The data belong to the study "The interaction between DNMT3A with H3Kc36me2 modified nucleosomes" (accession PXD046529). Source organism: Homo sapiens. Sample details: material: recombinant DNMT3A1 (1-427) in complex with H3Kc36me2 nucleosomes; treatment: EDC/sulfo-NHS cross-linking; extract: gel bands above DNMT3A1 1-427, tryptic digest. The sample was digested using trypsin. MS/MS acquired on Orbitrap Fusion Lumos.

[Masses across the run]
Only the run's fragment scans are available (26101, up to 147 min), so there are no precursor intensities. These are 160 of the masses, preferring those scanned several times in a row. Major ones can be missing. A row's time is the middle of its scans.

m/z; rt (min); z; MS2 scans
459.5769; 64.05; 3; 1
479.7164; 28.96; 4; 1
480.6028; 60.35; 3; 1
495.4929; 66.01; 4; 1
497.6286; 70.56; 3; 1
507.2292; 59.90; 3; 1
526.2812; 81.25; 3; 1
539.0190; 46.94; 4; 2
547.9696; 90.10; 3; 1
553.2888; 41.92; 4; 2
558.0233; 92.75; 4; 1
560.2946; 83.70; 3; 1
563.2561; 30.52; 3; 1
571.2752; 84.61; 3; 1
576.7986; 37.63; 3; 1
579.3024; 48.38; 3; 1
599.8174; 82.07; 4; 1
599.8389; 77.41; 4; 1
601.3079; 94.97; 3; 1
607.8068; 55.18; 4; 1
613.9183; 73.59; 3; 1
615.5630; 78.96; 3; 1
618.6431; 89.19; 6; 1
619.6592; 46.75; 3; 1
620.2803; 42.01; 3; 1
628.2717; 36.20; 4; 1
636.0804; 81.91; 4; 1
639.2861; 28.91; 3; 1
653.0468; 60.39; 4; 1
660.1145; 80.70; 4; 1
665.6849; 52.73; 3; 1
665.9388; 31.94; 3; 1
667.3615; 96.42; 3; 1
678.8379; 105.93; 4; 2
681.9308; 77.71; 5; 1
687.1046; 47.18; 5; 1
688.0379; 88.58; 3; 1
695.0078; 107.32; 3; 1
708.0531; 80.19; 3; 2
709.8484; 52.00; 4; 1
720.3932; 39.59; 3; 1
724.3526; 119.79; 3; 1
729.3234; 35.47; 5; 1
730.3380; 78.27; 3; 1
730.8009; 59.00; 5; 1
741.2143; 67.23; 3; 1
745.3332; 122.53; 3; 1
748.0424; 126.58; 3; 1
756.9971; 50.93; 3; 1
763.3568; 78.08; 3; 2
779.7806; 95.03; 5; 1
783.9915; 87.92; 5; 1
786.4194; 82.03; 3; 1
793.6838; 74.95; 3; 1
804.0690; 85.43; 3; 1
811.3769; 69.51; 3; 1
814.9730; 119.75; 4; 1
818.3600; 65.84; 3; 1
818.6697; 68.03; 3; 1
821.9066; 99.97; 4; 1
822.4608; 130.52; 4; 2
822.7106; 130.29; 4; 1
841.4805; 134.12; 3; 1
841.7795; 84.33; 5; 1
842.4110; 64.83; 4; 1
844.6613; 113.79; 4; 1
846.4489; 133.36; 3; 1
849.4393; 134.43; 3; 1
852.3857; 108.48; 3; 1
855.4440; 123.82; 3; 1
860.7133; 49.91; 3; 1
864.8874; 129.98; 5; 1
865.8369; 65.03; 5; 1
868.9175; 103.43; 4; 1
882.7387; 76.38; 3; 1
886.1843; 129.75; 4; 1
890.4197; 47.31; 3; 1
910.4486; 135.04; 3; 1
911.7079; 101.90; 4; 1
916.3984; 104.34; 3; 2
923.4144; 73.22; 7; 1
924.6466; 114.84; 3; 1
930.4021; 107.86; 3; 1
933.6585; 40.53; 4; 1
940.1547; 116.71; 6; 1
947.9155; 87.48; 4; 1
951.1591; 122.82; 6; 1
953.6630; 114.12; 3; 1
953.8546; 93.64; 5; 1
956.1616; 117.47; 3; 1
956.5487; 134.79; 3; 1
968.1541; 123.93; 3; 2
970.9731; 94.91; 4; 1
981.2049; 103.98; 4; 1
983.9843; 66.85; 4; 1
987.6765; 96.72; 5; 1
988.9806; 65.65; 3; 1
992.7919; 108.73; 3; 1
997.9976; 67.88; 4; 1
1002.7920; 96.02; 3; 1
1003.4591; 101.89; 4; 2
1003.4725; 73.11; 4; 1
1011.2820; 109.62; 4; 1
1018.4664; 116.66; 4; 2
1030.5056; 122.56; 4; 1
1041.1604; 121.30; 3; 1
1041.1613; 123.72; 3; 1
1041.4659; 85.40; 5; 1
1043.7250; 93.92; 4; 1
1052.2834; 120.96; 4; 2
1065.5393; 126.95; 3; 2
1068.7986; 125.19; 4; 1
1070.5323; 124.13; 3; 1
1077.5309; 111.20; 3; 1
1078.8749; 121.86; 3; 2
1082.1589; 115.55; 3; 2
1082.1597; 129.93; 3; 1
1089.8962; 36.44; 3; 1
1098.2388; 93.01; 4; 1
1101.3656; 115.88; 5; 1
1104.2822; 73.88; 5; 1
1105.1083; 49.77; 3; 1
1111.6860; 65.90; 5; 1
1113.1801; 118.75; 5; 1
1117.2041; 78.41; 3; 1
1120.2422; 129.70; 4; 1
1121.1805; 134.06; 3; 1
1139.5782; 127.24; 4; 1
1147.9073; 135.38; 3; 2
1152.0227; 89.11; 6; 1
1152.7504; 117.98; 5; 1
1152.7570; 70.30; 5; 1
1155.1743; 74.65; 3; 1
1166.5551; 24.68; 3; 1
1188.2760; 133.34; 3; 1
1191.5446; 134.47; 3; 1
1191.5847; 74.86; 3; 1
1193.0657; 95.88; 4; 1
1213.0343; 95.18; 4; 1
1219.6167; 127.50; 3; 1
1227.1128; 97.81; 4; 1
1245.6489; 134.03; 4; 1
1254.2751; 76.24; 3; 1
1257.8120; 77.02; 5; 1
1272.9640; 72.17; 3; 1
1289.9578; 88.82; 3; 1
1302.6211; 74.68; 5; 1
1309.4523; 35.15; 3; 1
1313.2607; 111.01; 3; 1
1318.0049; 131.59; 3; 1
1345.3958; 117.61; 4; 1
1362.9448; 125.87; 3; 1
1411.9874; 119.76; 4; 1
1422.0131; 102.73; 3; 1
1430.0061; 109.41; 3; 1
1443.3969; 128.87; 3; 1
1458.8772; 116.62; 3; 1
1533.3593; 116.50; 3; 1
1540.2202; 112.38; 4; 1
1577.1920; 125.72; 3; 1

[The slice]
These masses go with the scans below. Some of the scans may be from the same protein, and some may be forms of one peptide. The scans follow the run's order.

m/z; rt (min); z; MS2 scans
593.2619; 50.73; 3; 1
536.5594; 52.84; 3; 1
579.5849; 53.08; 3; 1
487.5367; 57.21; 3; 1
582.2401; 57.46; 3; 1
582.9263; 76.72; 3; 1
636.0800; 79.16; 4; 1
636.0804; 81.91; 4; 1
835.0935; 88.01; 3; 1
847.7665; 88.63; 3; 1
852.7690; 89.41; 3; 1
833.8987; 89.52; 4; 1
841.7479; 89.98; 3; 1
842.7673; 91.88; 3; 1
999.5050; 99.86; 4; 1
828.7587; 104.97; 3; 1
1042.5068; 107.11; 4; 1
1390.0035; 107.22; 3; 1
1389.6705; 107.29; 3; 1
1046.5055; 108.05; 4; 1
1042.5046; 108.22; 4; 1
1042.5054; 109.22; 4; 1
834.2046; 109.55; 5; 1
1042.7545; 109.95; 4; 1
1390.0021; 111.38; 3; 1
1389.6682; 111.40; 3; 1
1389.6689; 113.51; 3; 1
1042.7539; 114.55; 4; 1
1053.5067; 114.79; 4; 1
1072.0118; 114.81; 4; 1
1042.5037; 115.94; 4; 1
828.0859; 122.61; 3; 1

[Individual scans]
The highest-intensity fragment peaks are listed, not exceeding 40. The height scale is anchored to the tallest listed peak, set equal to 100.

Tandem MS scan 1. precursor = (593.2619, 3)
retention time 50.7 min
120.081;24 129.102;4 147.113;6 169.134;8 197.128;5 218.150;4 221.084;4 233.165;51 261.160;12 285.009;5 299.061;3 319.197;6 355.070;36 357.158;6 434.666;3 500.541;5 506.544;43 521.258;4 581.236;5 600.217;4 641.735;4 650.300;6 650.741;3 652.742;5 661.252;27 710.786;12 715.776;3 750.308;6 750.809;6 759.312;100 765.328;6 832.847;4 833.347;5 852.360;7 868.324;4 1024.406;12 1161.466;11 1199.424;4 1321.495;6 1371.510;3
Fragment annotation:
120.081,Imm-F
129.102,y1-H2O
147.113,y1
169.134,int. PV-CO
197.128,int. PV
218.150,y2
233.165,a2
261.160,b2
319.197,y3
357.158,int. PVC[Carbamidomethyl]
506.544,y13³⁺
521.258,y5
581.236,y10²⁺
650.300,y6
652.742,y11-NH3²⁺
661.252,y11²⁺
710.786,y12²⁺
750.308,y13-H2O²⁺
750.809,y13-H2O²⁺ iso1
759.312,y13²⁺
765.328,y7
832.847,y14²⁺
833.347,y14²⁺ iso1
852.360,y8
1024.406,y9
1161.466,y10
1321.495,y11
Candidate: LFPVC[Carbamidomethyl]HD[Carbamidomethyl]SDESDTAK [probable]
From: DNA (cytosine-5)-methyltransferase 3A (DNMT3A, Q9Y6K1)

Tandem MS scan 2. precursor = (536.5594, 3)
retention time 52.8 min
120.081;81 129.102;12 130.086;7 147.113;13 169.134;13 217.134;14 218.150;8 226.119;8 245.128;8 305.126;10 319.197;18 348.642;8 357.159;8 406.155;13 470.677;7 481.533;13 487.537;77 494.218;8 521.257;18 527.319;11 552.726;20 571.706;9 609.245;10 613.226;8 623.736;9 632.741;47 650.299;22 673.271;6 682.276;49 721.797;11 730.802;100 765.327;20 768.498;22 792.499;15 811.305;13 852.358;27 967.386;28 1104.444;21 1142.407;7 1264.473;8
Against scan 1, this peptide measures about 170.11 Da lighter. Shared peaks include that scan's y1, y2, y3, y5, y6, y7 and y8.
Fragment annotation:
120.081,Imm-F
129.102,y1-H2O
130.086,y1-NH3
147.113,y1
217.134,a2
218.150,y2
245.128,b2
319.197,y3
357.159,int. PVC[Carbamidomethyl]
487.537,y13³⁺
494.218,int. PVC[Carbamidomethyl]H
521.257,y5
552.726,y10²⁺
609.245,int. PVC[Carbamidomethyl]HD
623.736,y11-H2O²⁺
632.741,y11²⁺
650.299,y6
673.271,y12-H2O²⁺
682.276,y12²⁺
721.797,y13-H2O²⁺
730.802,y13²⁺
765.327,y7
852.358,y8
967.386,y9
1104.444,y10
1264.473,y11
Candidate: FPVC[Carbamidomethyl]HDSDESDTAK [secure]
From: DNA (cytosine-5)-methyltransferase 3A (DNMT3A, Q9Y6K1)

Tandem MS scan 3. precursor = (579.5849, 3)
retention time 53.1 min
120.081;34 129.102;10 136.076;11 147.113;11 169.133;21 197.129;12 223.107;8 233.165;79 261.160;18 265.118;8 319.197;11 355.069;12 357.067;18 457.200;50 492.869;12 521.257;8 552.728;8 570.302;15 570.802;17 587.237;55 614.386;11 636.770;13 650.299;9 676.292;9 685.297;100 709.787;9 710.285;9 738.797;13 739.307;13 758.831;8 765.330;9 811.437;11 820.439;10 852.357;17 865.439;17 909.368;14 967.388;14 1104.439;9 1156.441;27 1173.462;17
Compared with scan 1, the neutral mass is about 41.03 Da lighter. Shared peaks include scan 1's b2, y1, y3, y5, y6, y7 and y8. Shifted by that mass, divided by the ion's charge: scan 1's y13²⁺ to 738.797, y13³⁺ to 492.869.
Fragment annotation:
120.081,Imm-F
129.102,y1-H2O
147.113,y1
233.165,a2
261.160,b2
319.197,y3
492.869,y13³⁺
521.257,y5
552.728,y10²⁺
650.299,y6
709.787,b12²⁺
710.285,b12²⁺ iso1
738.797,y13²⁺
765.330,y7
852.357,y8
967.388,y9
1104.439,y10
Candidate: LFP[Oxidation]VC[Carbamidomethyl]HDSDESDTAK [favoured]
From: DNA (cytosine-5)-methyltransferase 3A (DNMT3A, Q9Y6K1), if the peptide is right

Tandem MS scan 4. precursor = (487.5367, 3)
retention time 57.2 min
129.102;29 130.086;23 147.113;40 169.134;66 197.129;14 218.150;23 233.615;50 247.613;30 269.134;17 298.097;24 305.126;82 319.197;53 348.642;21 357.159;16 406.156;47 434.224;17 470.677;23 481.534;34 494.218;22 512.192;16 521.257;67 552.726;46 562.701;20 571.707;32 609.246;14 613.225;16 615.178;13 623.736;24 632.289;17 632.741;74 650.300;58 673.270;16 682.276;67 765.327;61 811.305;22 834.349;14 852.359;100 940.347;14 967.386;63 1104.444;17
Relative to scan 2, the neutral mass is about 147.07 Da lighter. Shared peaks include scan 2's y6, y7, y8, y9, y10, y10²⁺, y11²⁺ and y12²⁺.
Fragment annotation:
129.102,y1-H2O
130.086,y1-NH3
147.113,y1
169.134,a2
197.129,b2
218.150,y2
247.613,b4²⁺
298.097,int. C[Carbamidomethyl]H
305.126,b5²⁺
319.197,y3
348.642,b6²⁺
357.159,b3
406.156,b7²⁺
434.224,y4
470.677,b8²⁺
481.534,prec-H2O³⁺
494.218,b4
512.192,int. VC[Carbamidomethyl]HD
521.257,y5
552.726,y10²⁺
562.701,b10-H2O²⁺
571.707,b10²⁺
609.246,b5
613.225,b11-H2O²⁺
623.736,y11-H2O²⁺
632.289,y6-H2O
632.741,y11²⁺
650.300,y6
673.270,y12-H2O²⁺
682.276,y12²⁺
765.327,y7
811.305,b7
834.349,y8-H2O
852.359,y8
940.347,b8
967.386,y9
1104.444,y10
Candidate: PVC[Carbamidomethyl]HDSDESDTAK [secure]
From: DNA (cytosine-5)-methyltransferase 3A (DNMT3A, Q9Y6K1)

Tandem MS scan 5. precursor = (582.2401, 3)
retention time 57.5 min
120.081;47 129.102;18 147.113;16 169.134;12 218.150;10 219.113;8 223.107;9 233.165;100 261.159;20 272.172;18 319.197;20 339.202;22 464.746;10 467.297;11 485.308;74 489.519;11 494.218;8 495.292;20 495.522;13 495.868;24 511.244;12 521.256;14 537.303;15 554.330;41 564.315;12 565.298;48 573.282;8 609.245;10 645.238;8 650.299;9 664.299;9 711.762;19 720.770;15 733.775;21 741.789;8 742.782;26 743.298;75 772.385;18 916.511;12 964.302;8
Fragment annotation:
120.081,Imm-F
129.102,y1-H2O
147.113,y1
218.150,y2
233.165,a2
261.159,b2
319.197,y3
494.218,int. PVC[Carbamidomethyl]H
495.522,y13³⁺
521.256,y5
650.299,y6
733.775,y13-H2O²⁺
742.782,y13²⁺
Candidate: LFPVC[Carbamidomethyl]HDSDESDTAK, carrying an aluminium ion in place of three protons (+23.958 Da) at an undetermined site [uncertain]
From: DNA (cytosine-5)-methyltransferase 3A (DNMT3A, Q9Y6K1), if the peptide is right

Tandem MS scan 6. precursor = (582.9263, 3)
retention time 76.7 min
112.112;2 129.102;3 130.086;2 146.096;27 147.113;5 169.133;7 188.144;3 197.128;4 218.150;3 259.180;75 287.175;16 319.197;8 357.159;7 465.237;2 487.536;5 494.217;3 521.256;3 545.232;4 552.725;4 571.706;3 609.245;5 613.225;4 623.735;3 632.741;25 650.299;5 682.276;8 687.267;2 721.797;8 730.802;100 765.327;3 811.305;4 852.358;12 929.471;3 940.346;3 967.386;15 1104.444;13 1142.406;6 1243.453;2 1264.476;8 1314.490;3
Against scan 1, this peptide measures about 31.01 Da lighter. Shared peaks include scan 1's y1, y2, y3, y5, y6, y7 and y8.
Fragment annotation:
112.112,a1
129.102,y1-H2O
130.086,y1-NH3
147.113,y1
169.133,int. PV-CO
197.128,int. PV
218.150,y2
259.180,a2
287.175,b2
319.197,y3
357.159,int. PVC[Carbamidomethyl]
487.536,y13³⁺
494.217,int. PVC[Carbamidomethyl]H
521.256,y5
552.725,y10²⁺
609.245,int. PVC[Carbamidomethyl]HD
623.735,y11-H2O²⁺
632.741,y11²⁺
650.299,y6
682.276,y12²⁺
721.797,y13-H2O²⁺
730.802,y13²⁺
765.327,y7
852.358,y8
967.386,y9
1104.444,y10
1264.476,y11
Candidate: [Delta:H(2)C(2)]-LFPVC[Carbamidomethyl]HDSDESDTAK [favoured]
From: DNA (cytosine-5)-methyltransferase 3A (DNMT3A, Q9Y6K1), if the peptide is right

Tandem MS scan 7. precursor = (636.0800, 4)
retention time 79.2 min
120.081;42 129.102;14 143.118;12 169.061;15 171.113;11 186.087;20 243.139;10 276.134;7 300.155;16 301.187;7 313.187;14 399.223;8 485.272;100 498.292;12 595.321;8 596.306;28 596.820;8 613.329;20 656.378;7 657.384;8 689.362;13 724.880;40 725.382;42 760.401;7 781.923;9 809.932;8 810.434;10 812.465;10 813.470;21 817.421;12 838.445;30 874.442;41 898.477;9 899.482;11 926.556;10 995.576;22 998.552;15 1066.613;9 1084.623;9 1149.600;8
Fragment annotation:
120.081,Imm-F
129.102,y1-H2O
143.118,a2
171.113,b2
243.139,y5²⁺
276.134,int. FQ
300.155,b3
301.187,y3
399.223,b4
485.272,y5
595.321,y6-H2O
596.306,y6-NH3
613.329,y6
760.401,y7
817.421,y8
874.442,y9
Candidate: AVEVQNK[Acetyl]PM[Oxidation]IEWALGGFQPSGPK [favoured]; or AVEVQNK[Acetyl]PMIEW[Oxidation]ALGGFQPSGPK [outside chance]
The doubt is over which residue is modified.
From: DNA (cytosine-5)-methyltransferase 3A (DNMT3A, Q9Y6K1)

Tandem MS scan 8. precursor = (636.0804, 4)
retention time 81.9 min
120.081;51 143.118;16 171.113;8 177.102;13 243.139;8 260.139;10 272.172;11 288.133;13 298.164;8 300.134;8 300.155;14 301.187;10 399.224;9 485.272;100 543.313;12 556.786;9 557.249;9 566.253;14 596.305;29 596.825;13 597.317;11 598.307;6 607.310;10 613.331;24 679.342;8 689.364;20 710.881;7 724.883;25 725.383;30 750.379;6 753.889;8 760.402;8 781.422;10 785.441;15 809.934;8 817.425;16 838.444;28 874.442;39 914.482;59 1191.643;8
Fragment annotation:
120.081,Imm-F
143.118,a2
171.113,b2
243.139,y5²⁺
298.164,y6-H2O²⁺
300.155,b3
301.187,y3
399.224,b4
485.272,y5
596.305,y6-NH3
613.331,y6
760.402,y7
817.425,y8
874.442,y9
Candidate: AVEVQNK[Acetyl]PM[Oxidation]IEWALGGFQPSGPK [favoured]; or AVEVQNK[Acetyl]PMIEW[Oxidation]ALGGFQPSGPK [outside chance]
The doubt is over which residue is modified.
From: DNA (cytosine-5)-methyltransferase 3A (DNMT3A, Q9Y6K1)

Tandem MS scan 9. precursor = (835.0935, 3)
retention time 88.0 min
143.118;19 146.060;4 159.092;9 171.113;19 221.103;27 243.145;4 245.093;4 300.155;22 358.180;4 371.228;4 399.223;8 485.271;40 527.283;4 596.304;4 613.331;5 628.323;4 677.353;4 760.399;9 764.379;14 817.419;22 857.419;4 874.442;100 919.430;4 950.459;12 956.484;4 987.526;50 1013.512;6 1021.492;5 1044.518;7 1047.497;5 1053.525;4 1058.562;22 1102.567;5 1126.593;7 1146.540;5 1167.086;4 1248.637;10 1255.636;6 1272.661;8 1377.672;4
Fragment annotation:
143.118,a2
159.092,Imm-W
171.113,b2
243.145,int. NK
245.093,int. PM[Oxidation]
300.155,b3
358.180,int. PM[Oxidation]I
371.228,a4
399.223,b4
485.271,y5
527.283,b5
596.304,y6-NH3
613.331,y6
628.323,b11²⁺
760.399,y7
817.419,y8
857.419,y9-NH3
874.442,y9
987.526,y10
1013.512,b9
1044.518,y19-NH3²⁺
1058.562,y11
1102.567,y20²⁺
1126.593,b10
1167.086,y21²⁺
1248.637,y12
1255.636,b11
1377.672,y13
Candidate: AVEVQNKPM[Oxidation]IEW[Trp->Kynurenin]ALGGFQPSGPK [probable]
From: DNA (cytosine-5)-methyltransferase 3A (DNMT3A, Q9Y6K1)

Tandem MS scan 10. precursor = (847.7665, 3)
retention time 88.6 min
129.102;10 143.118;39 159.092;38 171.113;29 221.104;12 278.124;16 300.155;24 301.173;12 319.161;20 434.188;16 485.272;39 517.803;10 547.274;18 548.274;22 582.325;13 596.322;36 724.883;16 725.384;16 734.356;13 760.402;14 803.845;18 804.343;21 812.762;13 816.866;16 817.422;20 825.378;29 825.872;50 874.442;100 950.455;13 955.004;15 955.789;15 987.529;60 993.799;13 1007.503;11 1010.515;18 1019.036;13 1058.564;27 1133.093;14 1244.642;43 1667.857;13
Compared with scan 9, the neutral mass is about 38.02 Da heavier. The peaks in common include that scan's b2, b3, y5, y7, y8, y9, y10 and y11.
Fragment annotation:
129.102,y1-H2O
143.118,a2
159.092,Imm-W
171.113,b2
300.155,b3
485.272,y5
760.402,y7
817.422,y8
874.442,y9
987.529,y10
1058.564,y11
1244.642,y12
1667.857,b14
Candidate: AVEVQNK[Acetyl]PM[Oxidation]IEWALGGFQPSGPK [probable]
From: DNA (cytosine-5)-methyltransferase 3A (DNMT3A, Q9Y6K1)

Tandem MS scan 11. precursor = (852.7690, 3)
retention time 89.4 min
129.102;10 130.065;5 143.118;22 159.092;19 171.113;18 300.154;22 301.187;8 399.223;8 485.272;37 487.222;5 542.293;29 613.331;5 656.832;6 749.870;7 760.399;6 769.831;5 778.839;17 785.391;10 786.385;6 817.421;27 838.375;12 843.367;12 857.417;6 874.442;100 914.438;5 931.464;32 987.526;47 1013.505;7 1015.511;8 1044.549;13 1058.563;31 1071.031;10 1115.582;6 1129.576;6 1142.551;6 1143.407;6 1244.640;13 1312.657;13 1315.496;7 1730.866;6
Fragment annotation:
129.102,y1-H2O
143.118,a2
159.092,Imm-W
171.113,b2
300.154,b3
301.187,y3
399.223,b4
485.272,y5
613.331,y6
656.832,b11²⁺
749.870,b12²⁺
760.399,y7
785.391,b13²⁺
817.421,y8
857.417,y9-NH3
874.442,y9
987.526,y10
1013.505,b9
1015.511,y18²⁺
1058.563,y11
1071.031,y19-NH3²⁺
1244.640,y12
1312.657,b11
Candidate: AVEVQNKPM[Oxidation]IE[Carbamidomethyl]WALGGFQPSGPK [uncertain]; or AVEVQNK[Carbamidomethyl]PM[Oxidation]IEWALGGFQPSGPK [outside chance]
The doubt is over which residue is modified.
From: DNA (cytosine-5)-methyltransferase 3A (DNMT3A, Q9Y6K1), if the peptide is right

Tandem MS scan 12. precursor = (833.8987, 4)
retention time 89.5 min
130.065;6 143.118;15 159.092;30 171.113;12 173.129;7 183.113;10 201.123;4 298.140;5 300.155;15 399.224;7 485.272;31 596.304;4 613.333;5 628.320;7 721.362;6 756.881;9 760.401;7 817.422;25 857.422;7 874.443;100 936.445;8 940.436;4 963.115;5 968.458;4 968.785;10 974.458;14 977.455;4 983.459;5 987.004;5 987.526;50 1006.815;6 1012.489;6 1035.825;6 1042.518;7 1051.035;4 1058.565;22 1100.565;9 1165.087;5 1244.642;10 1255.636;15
Against scan 10, the neutral mass is about 791.29 Da heavier. Recurring here: that scan's y5, y7, y8, y9, y10, y11 and y12.
Fragment annotation:
143.118,int. AV-CO
159.092,Imm-W
171.113,int. AV
300.155,int. AVE
399.224,int. AVEV
485.272,y5
596.304,y6-NH3
613.333,y6
760.401,y7
817.422,y8
857.422,y9-NH3
874.443,y9
987.004,y18²⁺
987.526,y10
1042.518,y19-NH3²⁺
1051.035,y19²⁺
1058.565,y11
1100.565,y20²⁺
1165.087,y21²⁺
1244.642,y12
Candidate: SDESDTAKAVEVQNKPM[Oxidation]IEWALGGFQPSGPK [probable]
From: DNA (cytosine-5)-methyltransferase 3A (DNMT3A, Q9Y6K1)

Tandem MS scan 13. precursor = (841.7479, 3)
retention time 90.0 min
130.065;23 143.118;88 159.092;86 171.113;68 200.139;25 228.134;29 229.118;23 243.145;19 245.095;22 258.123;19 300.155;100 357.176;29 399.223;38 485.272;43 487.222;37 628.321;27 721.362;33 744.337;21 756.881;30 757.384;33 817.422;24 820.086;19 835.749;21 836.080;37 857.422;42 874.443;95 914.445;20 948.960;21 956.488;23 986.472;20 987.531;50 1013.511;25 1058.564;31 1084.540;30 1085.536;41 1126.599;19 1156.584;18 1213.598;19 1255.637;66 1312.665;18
Fragment annotation: no ion series assigned
Candidate: unidentified

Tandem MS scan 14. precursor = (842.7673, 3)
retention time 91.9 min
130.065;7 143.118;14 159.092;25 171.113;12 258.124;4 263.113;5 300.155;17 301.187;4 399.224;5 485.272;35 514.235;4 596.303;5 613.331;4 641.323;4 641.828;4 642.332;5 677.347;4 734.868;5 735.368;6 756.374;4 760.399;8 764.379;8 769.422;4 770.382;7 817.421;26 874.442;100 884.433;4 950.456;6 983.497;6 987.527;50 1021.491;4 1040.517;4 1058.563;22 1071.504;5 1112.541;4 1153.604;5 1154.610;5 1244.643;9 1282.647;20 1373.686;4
Fragment annotation: no ion series assigned
Candidate: no confident match

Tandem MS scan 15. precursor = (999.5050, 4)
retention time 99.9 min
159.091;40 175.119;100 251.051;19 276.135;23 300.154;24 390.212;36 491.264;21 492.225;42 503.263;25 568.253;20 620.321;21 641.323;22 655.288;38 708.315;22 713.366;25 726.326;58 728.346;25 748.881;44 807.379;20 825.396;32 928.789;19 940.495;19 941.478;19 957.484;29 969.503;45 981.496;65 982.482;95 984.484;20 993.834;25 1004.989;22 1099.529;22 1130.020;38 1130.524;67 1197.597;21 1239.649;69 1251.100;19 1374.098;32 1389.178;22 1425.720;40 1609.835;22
Fragment annotation:
159.091,Imm-W
300.154,b3
503.263,y4-H2O
620.321,b11²⁺
641.323,b6
713.366,b12²⁺
728.346,y12-NH3²⁺
748.881,b13²⁺
981.496,y35⁴⁺
1425.720,b12
1609.835,b14
Candidate: AVEVQNKPMIEWALGGFQPSGPKGLEPPEEEKNPYK via the M+1 peak [outside chance]; or AVEVQNKPMIEWALGGFQPSGPKGLEPPEEEKN[Deamidated]PYK [outside chance]; or AVEVQNKPMIEWALGGFQ[Deamidated]PSGPKGLEPPEEEKNPYK [outside chance]
Either deamidation, or the instrument picked a heavier isotope.
From: DNA (cytosine-5)-methyltransferase 3A (DNMT3A, Q9Y6K1), if the peptide is right

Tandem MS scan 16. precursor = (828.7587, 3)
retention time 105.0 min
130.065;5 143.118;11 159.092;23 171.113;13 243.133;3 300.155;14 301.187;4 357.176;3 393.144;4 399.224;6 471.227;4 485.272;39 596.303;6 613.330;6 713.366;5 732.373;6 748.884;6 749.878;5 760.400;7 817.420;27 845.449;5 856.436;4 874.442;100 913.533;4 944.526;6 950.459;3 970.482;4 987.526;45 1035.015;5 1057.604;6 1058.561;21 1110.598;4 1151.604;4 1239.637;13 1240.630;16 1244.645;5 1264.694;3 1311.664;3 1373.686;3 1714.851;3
Fragment annotation:
143.118,a2
159.092,Imm-W
171.113,b2
243.133,int. IE
300.155,b3
301.187,y3
357.176,int. EVQ
399.224,b4
471.227,int. PMIE
485.272,y5
596.303,y6-NH3
613.330,y6
713.366,b12²⁺
748.884,b13²⁺
760.400,y7
817.420,y8
856.436,y9-H2O
874.442,y9
987.526,y10
1058.561,y11
1110.598,b10
1239.637,b11
1240.630,b11 iso1
1244.645,y12
1373.686,y13
1714.851,y16
Candidate: AVEVQNKPMIEWALGGFQPSGPK via the M+1 peak [probable]
From: DNA (cytosine-5)-methyltransferase 3A (DNMT3A, Q9Y6K1)

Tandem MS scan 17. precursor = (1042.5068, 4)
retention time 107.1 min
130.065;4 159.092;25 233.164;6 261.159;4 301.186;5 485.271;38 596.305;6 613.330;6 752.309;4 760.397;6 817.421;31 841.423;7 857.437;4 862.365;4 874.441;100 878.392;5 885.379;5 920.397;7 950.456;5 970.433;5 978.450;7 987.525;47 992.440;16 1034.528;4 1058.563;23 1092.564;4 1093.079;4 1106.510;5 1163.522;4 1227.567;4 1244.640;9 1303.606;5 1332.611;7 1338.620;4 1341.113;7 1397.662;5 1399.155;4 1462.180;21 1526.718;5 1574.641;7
Fragment annotation: no ion series assigned
Candidate: unknown

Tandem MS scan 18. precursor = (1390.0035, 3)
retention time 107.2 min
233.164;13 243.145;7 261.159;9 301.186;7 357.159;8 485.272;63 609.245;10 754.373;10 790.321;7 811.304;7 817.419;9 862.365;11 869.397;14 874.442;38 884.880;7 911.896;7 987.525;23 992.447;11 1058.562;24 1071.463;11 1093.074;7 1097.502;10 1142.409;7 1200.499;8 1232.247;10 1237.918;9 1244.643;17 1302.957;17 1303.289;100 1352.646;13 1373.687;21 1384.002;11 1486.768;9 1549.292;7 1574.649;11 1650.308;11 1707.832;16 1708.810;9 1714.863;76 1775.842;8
Fragment annotation:
233.164,a2
261.159,b2
301.186,y3
357.159,int. PVC[Carbamidomethyl]
485.272,y5
609.245,int. PVC[Carbamidomethyl]HD
754.373,b6
817.419,y8
869.397,b7
874.442,y9
987.525,y10
992.447,b18-H2O²⁺
1058.562,y11
1071.463,b9
1200.499,b10
1244.643,y12
1303.289,y36³⁺
1373.687,y13
1384.002,prec-H2O³⁺
1486.768,y14
1574.649,b14
1650.308,y31²⁺
1714.863,y16
Candidate: LFPVC[Carbamidomethyl]HDSDESDTAKAVEVQN[Ammonia-loss]KPMIEWALGGFQPSGPK [outside chance]; or LFPVC[Carbamidomethyl]HDSDESDTAKAVEVQ[Ammonia-loss]NKPMIEWALGGFQPSGPK [outside chance]
The doubt is over which residue is modified.
From: DNA (cytosine-5)-methyltransferase 3A (DNMT3A, Q9Y6K1), if the peptide is right

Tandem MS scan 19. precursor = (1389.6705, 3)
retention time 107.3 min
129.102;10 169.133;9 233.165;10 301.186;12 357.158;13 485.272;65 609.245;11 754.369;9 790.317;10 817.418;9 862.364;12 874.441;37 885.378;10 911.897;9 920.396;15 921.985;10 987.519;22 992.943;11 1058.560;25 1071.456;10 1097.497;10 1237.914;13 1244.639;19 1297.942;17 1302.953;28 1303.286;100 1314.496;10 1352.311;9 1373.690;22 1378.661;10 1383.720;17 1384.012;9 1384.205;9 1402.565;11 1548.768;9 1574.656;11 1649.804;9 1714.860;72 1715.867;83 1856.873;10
Fragment annotation:
129.102,y1-H2O
233.165,a2
301.186,y3
357.158,int. PVC[Carbamidomethyl]
485.272,y5
609.245,int. PVC[Carbamidomethyl]HD
754.369,b6
817.418,y8
874.441,y9
921.985,y17²⁺
987.519,y10
1058.560,y11
1071.456,b9
1097.497,b20-NH3²⁺
1244.639,y12
1302.953,y36³⁺
1303.286,y36³⁺ iso1
1373.690,y13
1402.565,b12
1548.768,y29²⁺
1649.804,y31²⁺
1714.860,y16
1715.867,y16 iso1
Candidate: LFPVC[Carbamidomethyl]HDSDESDTAKAVE[Dehydrated]VQNKPMIEWALGGFQPSGPK [outside chance]; or LFPVC[Carbamidomethyl]HDSDESDT[Dehydrated]AKAVEVQNKPMIEWALGGFQPSGPK [outside chance]
The doubt is over which residue is modified.
From: DNA (cytosine-5)-methyltransferase 3A (DNMT3A, Q9Y6K1), if the peptide is right

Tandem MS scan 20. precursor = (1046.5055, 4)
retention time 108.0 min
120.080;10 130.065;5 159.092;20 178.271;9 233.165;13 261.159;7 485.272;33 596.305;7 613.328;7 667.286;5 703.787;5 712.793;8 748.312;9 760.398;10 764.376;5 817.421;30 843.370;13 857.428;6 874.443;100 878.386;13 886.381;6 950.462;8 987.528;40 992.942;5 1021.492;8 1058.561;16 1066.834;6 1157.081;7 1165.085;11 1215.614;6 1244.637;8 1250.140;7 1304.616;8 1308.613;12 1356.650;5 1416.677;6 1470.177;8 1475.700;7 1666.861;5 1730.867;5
Fragment annotation: no ion series assigned
Candidate: no reliable match

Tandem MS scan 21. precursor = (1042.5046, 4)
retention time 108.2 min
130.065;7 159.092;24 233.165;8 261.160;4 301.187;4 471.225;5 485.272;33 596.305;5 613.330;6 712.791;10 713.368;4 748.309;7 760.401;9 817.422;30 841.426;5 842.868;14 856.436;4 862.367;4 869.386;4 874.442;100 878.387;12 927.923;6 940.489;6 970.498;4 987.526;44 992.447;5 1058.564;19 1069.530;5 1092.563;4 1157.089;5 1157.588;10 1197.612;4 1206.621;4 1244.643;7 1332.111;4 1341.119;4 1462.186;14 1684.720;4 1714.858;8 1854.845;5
Fragment annotation:
159.092,Imm-W
233.165,a2
261.160,b2
301.187,y3
471.225,int. PMIE
485.272,y5
596.305,y6-NH3
613.330,y6
760.401,y7
817.422,y8
842.868,b15²⁺
856.436,y9-H2O
874.442,y9
878.387,b16²⁺
927.923,b17²⁺
970.498,y10-NH3
987.526,y10
992.447,b18²⁺
1058.564,y11
1092.563,y20²⁺
1157.089,y21²⁺
1157.588,y21²⁺ iso1
1197.612,y22-H2O²⁺
1206.621,y22²⁺
1244.643,y12
1332.111,b24-H2O²⁺
1341.119,b24²⁺
1462.186,b26²⁺
1684.720,b15
1714.858,y16
1854.845,b17
Candidate: LFPVC[Carbamidomethyl]HDSDE[Dehydrated]SDTAKAVEVQNKPMIEWALGGFQPSGPK [outside chance]; or LFPVC[Carbamidomethyl]HDSDESD[Dehydrated]TAKAVEVQNKPMIEWALGGFQPSGPK [outside chance]; or LFPVC[Carbamidomethyl]HDSD[Dehydrated]ESDTAKAVEVQNKPMIEWALGGFQPSGPK [outside chance]; or LFPVC[Carbamidomethyl]HDS[Dehydrated]DESDTAKAVEVQNKPMIEWALGGFQPSGPK [outside chance]
The doubt is over which residue is modified.
From: DNA (cytosine-5)-methyltransferase 3A (DNMT3A, Q9Y6K1), if the peptide is right

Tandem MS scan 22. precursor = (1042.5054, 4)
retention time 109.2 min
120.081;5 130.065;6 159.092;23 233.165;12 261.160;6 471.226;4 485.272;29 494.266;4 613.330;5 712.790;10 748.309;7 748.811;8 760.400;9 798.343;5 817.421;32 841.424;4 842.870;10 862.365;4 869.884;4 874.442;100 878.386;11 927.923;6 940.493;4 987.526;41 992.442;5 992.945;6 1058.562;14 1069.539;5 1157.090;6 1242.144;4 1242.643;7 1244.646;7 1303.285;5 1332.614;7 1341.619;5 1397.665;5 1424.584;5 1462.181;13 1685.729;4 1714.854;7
Fragment annotation: no ion series assigned
Candidate: none found

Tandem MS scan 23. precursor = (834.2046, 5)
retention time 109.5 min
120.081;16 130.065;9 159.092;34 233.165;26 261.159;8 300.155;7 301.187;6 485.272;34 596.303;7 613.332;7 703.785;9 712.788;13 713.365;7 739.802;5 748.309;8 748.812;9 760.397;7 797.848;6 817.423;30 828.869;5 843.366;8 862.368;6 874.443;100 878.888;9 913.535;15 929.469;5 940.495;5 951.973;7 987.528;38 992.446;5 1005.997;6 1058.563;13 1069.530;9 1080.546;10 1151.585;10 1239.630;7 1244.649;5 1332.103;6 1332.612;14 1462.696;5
Fragment annotation: no ion series assigned
Candidate: no confident match

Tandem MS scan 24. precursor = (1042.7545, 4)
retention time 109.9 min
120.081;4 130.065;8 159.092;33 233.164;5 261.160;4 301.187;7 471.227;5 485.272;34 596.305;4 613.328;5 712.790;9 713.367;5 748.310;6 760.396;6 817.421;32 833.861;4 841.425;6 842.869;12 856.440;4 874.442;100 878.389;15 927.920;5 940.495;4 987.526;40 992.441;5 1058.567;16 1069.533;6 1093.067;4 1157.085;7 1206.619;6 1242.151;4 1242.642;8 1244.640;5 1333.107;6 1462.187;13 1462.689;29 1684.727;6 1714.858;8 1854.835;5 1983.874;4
Fragment annotation: no ion series assigned
Candidate: no peptide assigned

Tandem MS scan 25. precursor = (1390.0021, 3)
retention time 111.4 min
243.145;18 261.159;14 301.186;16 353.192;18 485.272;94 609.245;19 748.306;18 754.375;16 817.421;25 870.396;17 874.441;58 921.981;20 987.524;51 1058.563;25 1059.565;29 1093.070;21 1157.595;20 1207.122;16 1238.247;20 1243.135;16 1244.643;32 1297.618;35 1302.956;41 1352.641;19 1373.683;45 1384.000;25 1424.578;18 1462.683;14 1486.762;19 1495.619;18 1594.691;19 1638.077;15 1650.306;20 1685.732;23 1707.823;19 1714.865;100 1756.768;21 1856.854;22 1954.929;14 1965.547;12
Fragment annotation:
261.159,b2
301.186,y3
485.272,y5
609.245,int. PVC[Carbamidomethyl]HD
754.375,b6
817.421,y8
874.441,y9
921.981,y17²⁺
987.524,y10
1058.563,y11
1059.565,y11 iso1
1244.643,y12
1373.683,y13
1384.000,prec-H2O³⁺
1462.683,b26²⁺
1486.762,y14
1650.306,y31²⁺
1707.823,y32²⁺
1714.865,y16
1756.768,b16-NH3
Candidate: LFPVC[Carbamidomethyl]HDSDESDTAKAVEVQN[Ammonia-loss]KPMIEWALGGFQPSGPK [outside chance]; or LFPVC[Carbamidomethyl]HDSDESDTAKAVEVQ[Ammonia-loss]NKPMIEWALGGFQPSGPK [outside chance]
The doubt is over which residue is modified.
From: DNA (cytosine-5)-methyltransferase 3A (DNMT3A, Q9Y6K1), if the peptide is right

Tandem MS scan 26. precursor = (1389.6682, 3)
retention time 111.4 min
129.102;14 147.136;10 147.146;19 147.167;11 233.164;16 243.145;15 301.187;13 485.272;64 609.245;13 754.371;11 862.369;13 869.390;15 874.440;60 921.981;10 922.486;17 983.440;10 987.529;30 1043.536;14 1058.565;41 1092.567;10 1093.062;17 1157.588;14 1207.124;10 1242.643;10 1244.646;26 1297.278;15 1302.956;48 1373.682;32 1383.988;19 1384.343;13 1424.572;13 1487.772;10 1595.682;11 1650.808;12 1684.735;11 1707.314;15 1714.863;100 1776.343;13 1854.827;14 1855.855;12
Fragment annotation:
129.102,y1-H2O
233.164,a2
243.145,int. NK
301.187,y3
485.272,y5
609.245,int. PVC[Carbamidomethyl]HD
754.371,b6
869.390,b7
874.440,y9
921.981,y17²⁺
922.486,y17²⁺ iso1
983.440,b18-H2O²⁺
987.529,y10
1058.565,y11
1092.567,y20²⁺
1093.062,y20²⁺ iso1
1244.646,y12
1302.956,y36³⁺
1373.682,y13
1383.988,prec-NH3³⁺
1684.735,b15
1707.314,y32²⁺
1714.863,y16
1854.827,b17
1855.855,y34²⁺
Candidate: LFPVC[Carbamidomethyl]HDSDE[Dehydrated]SDTAKAVEVQNKPMIEWALGGFQPSGPK [outside chance]; or LFPVC[Carbamidomethyl]HDSD[Dehydrated]ESDTAKAVEVQNKPMIEWALGGFQPSGPK [outside chance]; or LFPVC[Carbamidomethyl]HDSDESD[Dehydrated]TAKAVEVQNKPMIEWALGGFQPSGPK [outside chance]; or LFPVC[Carbamidomethyl]HDS[Dehydrated]DESDTAKAVEVQNKPMIEWALGGFQPSGPK [outside chance]
The doubt is over which residue is modified.
From: DNA (cytosine-5)-methyltransferase 3A (DNMT3A, Q9Y6K1), if the peptide is right

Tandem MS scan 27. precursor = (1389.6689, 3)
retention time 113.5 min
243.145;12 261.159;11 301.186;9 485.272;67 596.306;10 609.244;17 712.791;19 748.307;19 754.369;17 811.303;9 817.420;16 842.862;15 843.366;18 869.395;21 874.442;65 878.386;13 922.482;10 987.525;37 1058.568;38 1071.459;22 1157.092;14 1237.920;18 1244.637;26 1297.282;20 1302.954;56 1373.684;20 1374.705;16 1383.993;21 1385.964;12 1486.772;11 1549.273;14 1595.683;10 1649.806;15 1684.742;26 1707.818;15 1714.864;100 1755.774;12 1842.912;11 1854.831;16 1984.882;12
Fragment annotation:
243.145,b2-H2O
261.159,b2
301.186,y3
485.272,y5
596.306,y6-NH3
609.244,int. PVC[Carbamidomethyl]HD
754.369,b6
817.420,y8
842.862,b15²⁺
843.366,b15²⁺ iso1
869.395,b7
874.442,y9
878.386,b16²⁺
987.525,y10
1058.568,y11
1071.459,b9
1157.092,y21²⁺
1244.637,y12
1302.954,y36³⁺
1373.684,y13
1383.993,prec-NH3³⁺
1486.772,y14
1649.806,y31²⁺
1684.742,b15
1714.864,y16
1755.774,b16
1854.831,b17
Candidate: LFPVC[Carbamidomethyl]HDSDE[Dehydrated]SDTAKAVEVQNKPMIEWALGGFQPSGPK [outside chance]; or LFPVC[Carbamidomethyl]HDSDESD[Dehydrated]TAKAVEVQNKPMIEWALGGFQPSGPK [outside chance]; or LFPVC[Carbamidomethyl]HDSDES[Dehydrated]DTAKAVEVQNKPMIEWALGGFQPSGPK [outside chance]; or LFPVC[Carbamidomethyl]HDSDESDT[Dehydrated]AKAVEVQNKPMIEWALGGFQPSGPK [outside chance]
The doubt is over which residue is modified.
From: DNA (cytosine-5)-methyltransferase 3A (DNMT3A, Q9Y6K1), if the peptide is right

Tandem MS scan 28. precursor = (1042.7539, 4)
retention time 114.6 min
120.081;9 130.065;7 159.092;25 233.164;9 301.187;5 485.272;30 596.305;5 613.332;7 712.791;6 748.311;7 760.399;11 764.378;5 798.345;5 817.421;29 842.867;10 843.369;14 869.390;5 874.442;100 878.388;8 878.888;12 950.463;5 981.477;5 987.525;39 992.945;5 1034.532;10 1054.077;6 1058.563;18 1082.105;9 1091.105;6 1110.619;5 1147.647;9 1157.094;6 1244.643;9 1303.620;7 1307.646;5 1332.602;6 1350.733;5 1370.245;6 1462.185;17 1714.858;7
Fragment annotation: no ion series assigned
Candidate: unknown

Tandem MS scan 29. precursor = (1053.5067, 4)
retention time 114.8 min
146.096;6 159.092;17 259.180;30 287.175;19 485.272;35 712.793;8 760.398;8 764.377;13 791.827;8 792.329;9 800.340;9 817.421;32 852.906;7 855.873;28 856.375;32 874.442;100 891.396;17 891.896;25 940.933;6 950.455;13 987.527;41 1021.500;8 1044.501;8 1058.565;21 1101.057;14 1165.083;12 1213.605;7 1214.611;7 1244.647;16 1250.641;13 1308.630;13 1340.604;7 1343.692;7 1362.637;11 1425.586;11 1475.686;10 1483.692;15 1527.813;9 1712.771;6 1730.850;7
Fragment annotation:
159.092,Imm-W
259.180,a2
287.175,b2
485.272,y5
760.398,y7
791.827,b14-H2O²⁺
792.329,b14-H2O²⁺ iso1
817.421,y8
855.873,b15-H2O²⁺
856.375,b15-NH3²⁺
874.442,y9
891.396,b16-H2O²⁺
891.896,b16-H2O²⁺ iso1
940.933,b17-H2O²⁺
987.527,y10
1058.565,y11
1244.647,y12
1475.686,b26-NH3²⁺
Candidate: [Delta:H(2)C(2)]-LFPVC[Carbamidomethyl]HDSDESDTAKAVEVQNKPMIEWALGGFQPSGPK [outside chance]
From: DNA (cytosine-5)-methyltransferase 3A (DNMT3A, Q9Y6K1), if the peptide is right

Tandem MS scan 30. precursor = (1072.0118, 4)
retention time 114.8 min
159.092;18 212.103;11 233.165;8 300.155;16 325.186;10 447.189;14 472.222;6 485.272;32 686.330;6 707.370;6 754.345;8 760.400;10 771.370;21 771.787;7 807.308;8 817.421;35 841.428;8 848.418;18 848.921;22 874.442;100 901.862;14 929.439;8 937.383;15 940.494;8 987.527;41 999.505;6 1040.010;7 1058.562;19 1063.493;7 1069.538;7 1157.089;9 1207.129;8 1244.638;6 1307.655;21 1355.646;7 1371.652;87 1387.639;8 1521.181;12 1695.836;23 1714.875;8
Fragment annotation:
159.092,Imm-W
233.165,a2
300.155,int. AK[Succinyl]
485.272,y5
760.400,y7
817.421,y8
848.921,y16-H2O²⁺
874.442,y9
987.527,y10
1058.562,y11
1157.089,y21²⁺
1244.638,y12
1714.875,y16
Candidate: LFPVC[Carbamidomethyl]HDSDESDTAK[Succinyl]AVEVQNKPMIEWALGGFQPSGPK [outside chance]
From: DNA (cytosine-5)-methyltransferase 3A (DNMT3A, Q9Y6K1), if the peptide is right

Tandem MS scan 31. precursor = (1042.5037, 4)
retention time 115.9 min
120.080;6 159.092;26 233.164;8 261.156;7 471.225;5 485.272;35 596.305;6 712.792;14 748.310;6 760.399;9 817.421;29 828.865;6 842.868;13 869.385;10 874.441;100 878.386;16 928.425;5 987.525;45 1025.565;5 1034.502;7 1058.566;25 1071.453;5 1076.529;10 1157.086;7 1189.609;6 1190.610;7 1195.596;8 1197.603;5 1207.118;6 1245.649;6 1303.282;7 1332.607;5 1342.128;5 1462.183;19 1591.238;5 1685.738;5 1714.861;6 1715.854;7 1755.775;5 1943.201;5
Fragment annotation:
120.080,Imm-F
159.092,Imm-W
233.164,a2
261.156,b2
471.225,int. PMIE
485.272,y5
596.305,y6-NH3
760.399,y7
817.421,y8
842.868,b15²⁺
874.441,y9
878.386,b16²⁺
987.525,y10
1058.566,y11
1071.453,b9
1157.086,y21²⁺
1332.607,b24-NH3²⁺
1462.183,b26²⁺
1714.861,y16
1715.854,y16 iso1
1755.775,b16
Candidate: LFPVC[Carbamidomethyl]HDSDE[Dehydrated]SDTAKAVEVQNKPMIEWALGGFQPSGPK [outside chance]; or LFPVC[Carbamidomethyl]HDSDESD[Dehydrated]TAKAVEVQNKPMIEWALGGFQPSGPK [outside chance]; or LFPVC[Carbamidomethyl]HDSDES[Dehydrated]DTAKAVEVQNKPMIEWALGGFQPSGPK [outside chance]; or LFPVC[Carbamidomethyl]HDSDESDT[Dehydrated]AKAVEVQNKPMIEWALGGFQPSGPK [outside chance]
The doubt is over which residue is modified.
From: DNA (cytosine-5)-methyltransferase 3A (DNMT3A, Q9Y6K1), if the peptide is right

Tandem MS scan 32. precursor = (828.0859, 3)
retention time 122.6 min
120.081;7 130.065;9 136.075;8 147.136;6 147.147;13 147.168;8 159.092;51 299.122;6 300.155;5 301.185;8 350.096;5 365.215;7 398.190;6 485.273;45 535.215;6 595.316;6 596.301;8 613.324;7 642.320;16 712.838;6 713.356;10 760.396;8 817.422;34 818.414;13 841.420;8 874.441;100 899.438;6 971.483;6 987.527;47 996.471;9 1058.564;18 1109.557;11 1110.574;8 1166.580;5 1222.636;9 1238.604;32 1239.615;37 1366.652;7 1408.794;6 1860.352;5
Fragment annotation:
120.081,Imm-F
159.092,Imm-W
300.155,b3
301.185,y3
485.273,y5
595.316,y6-H2O
596.301,y6-NH3
613.324,y6
712.838,b12²⁺
760.396,y7
817.422,y8
874.441,y9
987.527,y10
996.471,b9
1058.564,y11
1109.557,b10
1238.604,b11
1239.615,b11 iso1
Candidate: AVEVQN[Ammonia-loss]KPM[Oxidation]IEWALGGFQPSGPK [uncertain]; or AVEVQ[Ammonia-loss]NKPM[Oxidation]IEWALGGFQPSGPK [outside chance]
The doubt is over which residue is modified.
From: DNA (cytosine-5)-methyltransferase 3A (DNMT3A, Q9Y6K1), if the peptide is right

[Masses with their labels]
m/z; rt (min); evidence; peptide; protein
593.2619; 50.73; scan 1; LFPVC[Carbamidomethyl]HD[Carbamidomethyl]SDESDTAK; DNMT3A
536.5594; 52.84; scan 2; FPVC[Carbamidomethyl]HDSDESDTAK; DNMT3A
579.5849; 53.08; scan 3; LFP[Oxidation]VC[Carbamidomethyl]HDSDESDTAK (uncertain); DNMT3A, if the peptide is right
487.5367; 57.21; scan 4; PVC[Carbamidomethyl]HDSDESDTAK; DNMT3A
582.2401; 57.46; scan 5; LFPVC[Carbamidomethyl]HDSDESDTAK, carrying an aluminium ion in place of three protons (+23.958 Da) at an undetermined site (only a guess); DNMT3A, if the peptide is right
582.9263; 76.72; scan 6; [Delta:H(2)C(2)]-LFPVC[Carbamidomethyl]HDSDESDTAK (uncertain); DNMT3A, if the peptide is right
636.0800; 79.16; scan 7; AVEVQNK[Acetyl]PM[Oxidation]IEWALGGFQPSGPK (site uncertain); DNMT3A
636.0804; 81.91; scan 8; AVEVQNK[Acetyl]PM[Oxidation]IEWALGGFQPSGPK (site uncertain); DNMT3A
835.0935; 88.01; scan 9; AVEVQNKPM[Oxidation]IEW[Trp->Kynurenin]ALGGFQPSGPK; DNMT3A
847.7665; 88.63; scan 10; AVEVQNK[Acetyl]PM[Oxidation]IEWALGGFQPSGPK; DNMT3A
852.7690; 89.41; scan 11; AVEVQNKPM[Oxidation]IE[Carbamidomethyl]WALGGFQPSGPK (only a guess); DNMT3A, if the peptide is right
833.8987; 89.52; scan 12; SDESDTAKAVEVQNKPM[Oxidation]IEWALGGFQPSGPK; DNMT3A
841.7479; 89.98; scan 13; not assigned; -
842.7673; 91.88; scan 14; not assigned; -
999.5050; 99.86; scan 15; AVEVQNKPMIEWALGGFQPSGPKGLEPPEEEKNPYK via the M+1 peak (only a guess); DNMT3A, if the peptide is right
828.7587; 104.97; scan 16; AVEVQNKPMIEWALGGFQPSGPK via the M+1 peak; DNMT3A
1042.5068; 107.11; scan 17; not assigned; -
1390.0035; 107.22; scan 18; LFPVC[Carbamidomethyl]HDSDESDTAKAVEVQN[Ammonia-loss]KPMIEWALGGFQPSGPK (only a guess); DNMT3A, if the peptide is right
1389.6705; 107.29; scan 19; LFPVC[Carbamidomethyl]HDSDESDTAKAVE[Dehydrated]VQNKPMIEWALGGFQPSGPK (only a guess); DNMT3A, if the peptide is right
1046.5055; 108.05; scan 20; not assigned; -
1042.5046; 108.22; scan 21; LFPVC[Carbamidomethyl]HDSDE[Dehydrated]SDTAKAVEVQNKPMIEWALGGFQPSGPK (only a guess); DNMT3A, if the peptide is right
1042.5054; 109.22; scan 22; not assigned; -
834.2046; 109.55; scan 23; not assigned; -
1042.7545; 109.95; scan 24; not assigned; -
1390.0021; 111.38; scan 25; LFPVC[Carbamidomethyl]HDSDESDTAKAVEVQN[Ammonia-loss]KPMIEWALGGFQPSGPK (only a guess); DNMT3A, if the peptide is right
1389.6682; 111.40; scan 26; LFPVC[Carbamidomethyl]HDSDE[Dehydrated]SDTAKAVEVQNKPMIEWALGGFQPSGPK (only a guess); DNMT3A, if the peptide is right
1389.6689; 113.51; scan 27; LFPVC[Carbamidomethyl]HDSDE[Dehydrated]SDTAKAVEVQNKPMIEWALGGFQPSGPK (only a guess); DNMT3A, if the peptide is right
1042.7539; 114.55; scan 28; not assigned; -
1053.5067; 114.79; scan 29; [Delta:H(2)C(2)]-LFPVC[Carbamidomethyl]HDSDESDTAKAVEVQNKPMIEWALGGFQPSGPK (only a guess); DNMT3A, if the peptide is right
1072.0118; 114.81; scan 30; LFPVC[Carbamidomethyl]HDSDESDTAK[Succinyl]AVEVQNKPMIEWALGGFQPSGPK (only a guess); DNMT3A, if the peptide is right
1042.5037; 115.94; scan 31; LFPVC[Carbamidomethyl]HDSDE[Dehydrated]SDTAKAVEVQNKPMIEWALGGFQPSGPK (only a guess); DNMT3A, if the peptide is right
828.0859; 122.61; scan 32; AVEVQN[Ammonia-loss]KPM[Oxidation]IEWALGGFQPSGPK (only a guess); DNMT3A, if the peptide is right

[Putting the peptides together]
- Scans 1, 2, 4, 7, 8, 9, 10, 12 and 16: 5 peptides of DNA (cytosine-5)-methyltransferase 3A (DNMT3A, Q9Y6K1). These scans cover residues 383-420 of its 912 residues. Scans 3, 5, 6, 11, 15, 18, 19, 21, 25, 26, 27, 29, 30, 31 and 32 may belong here too.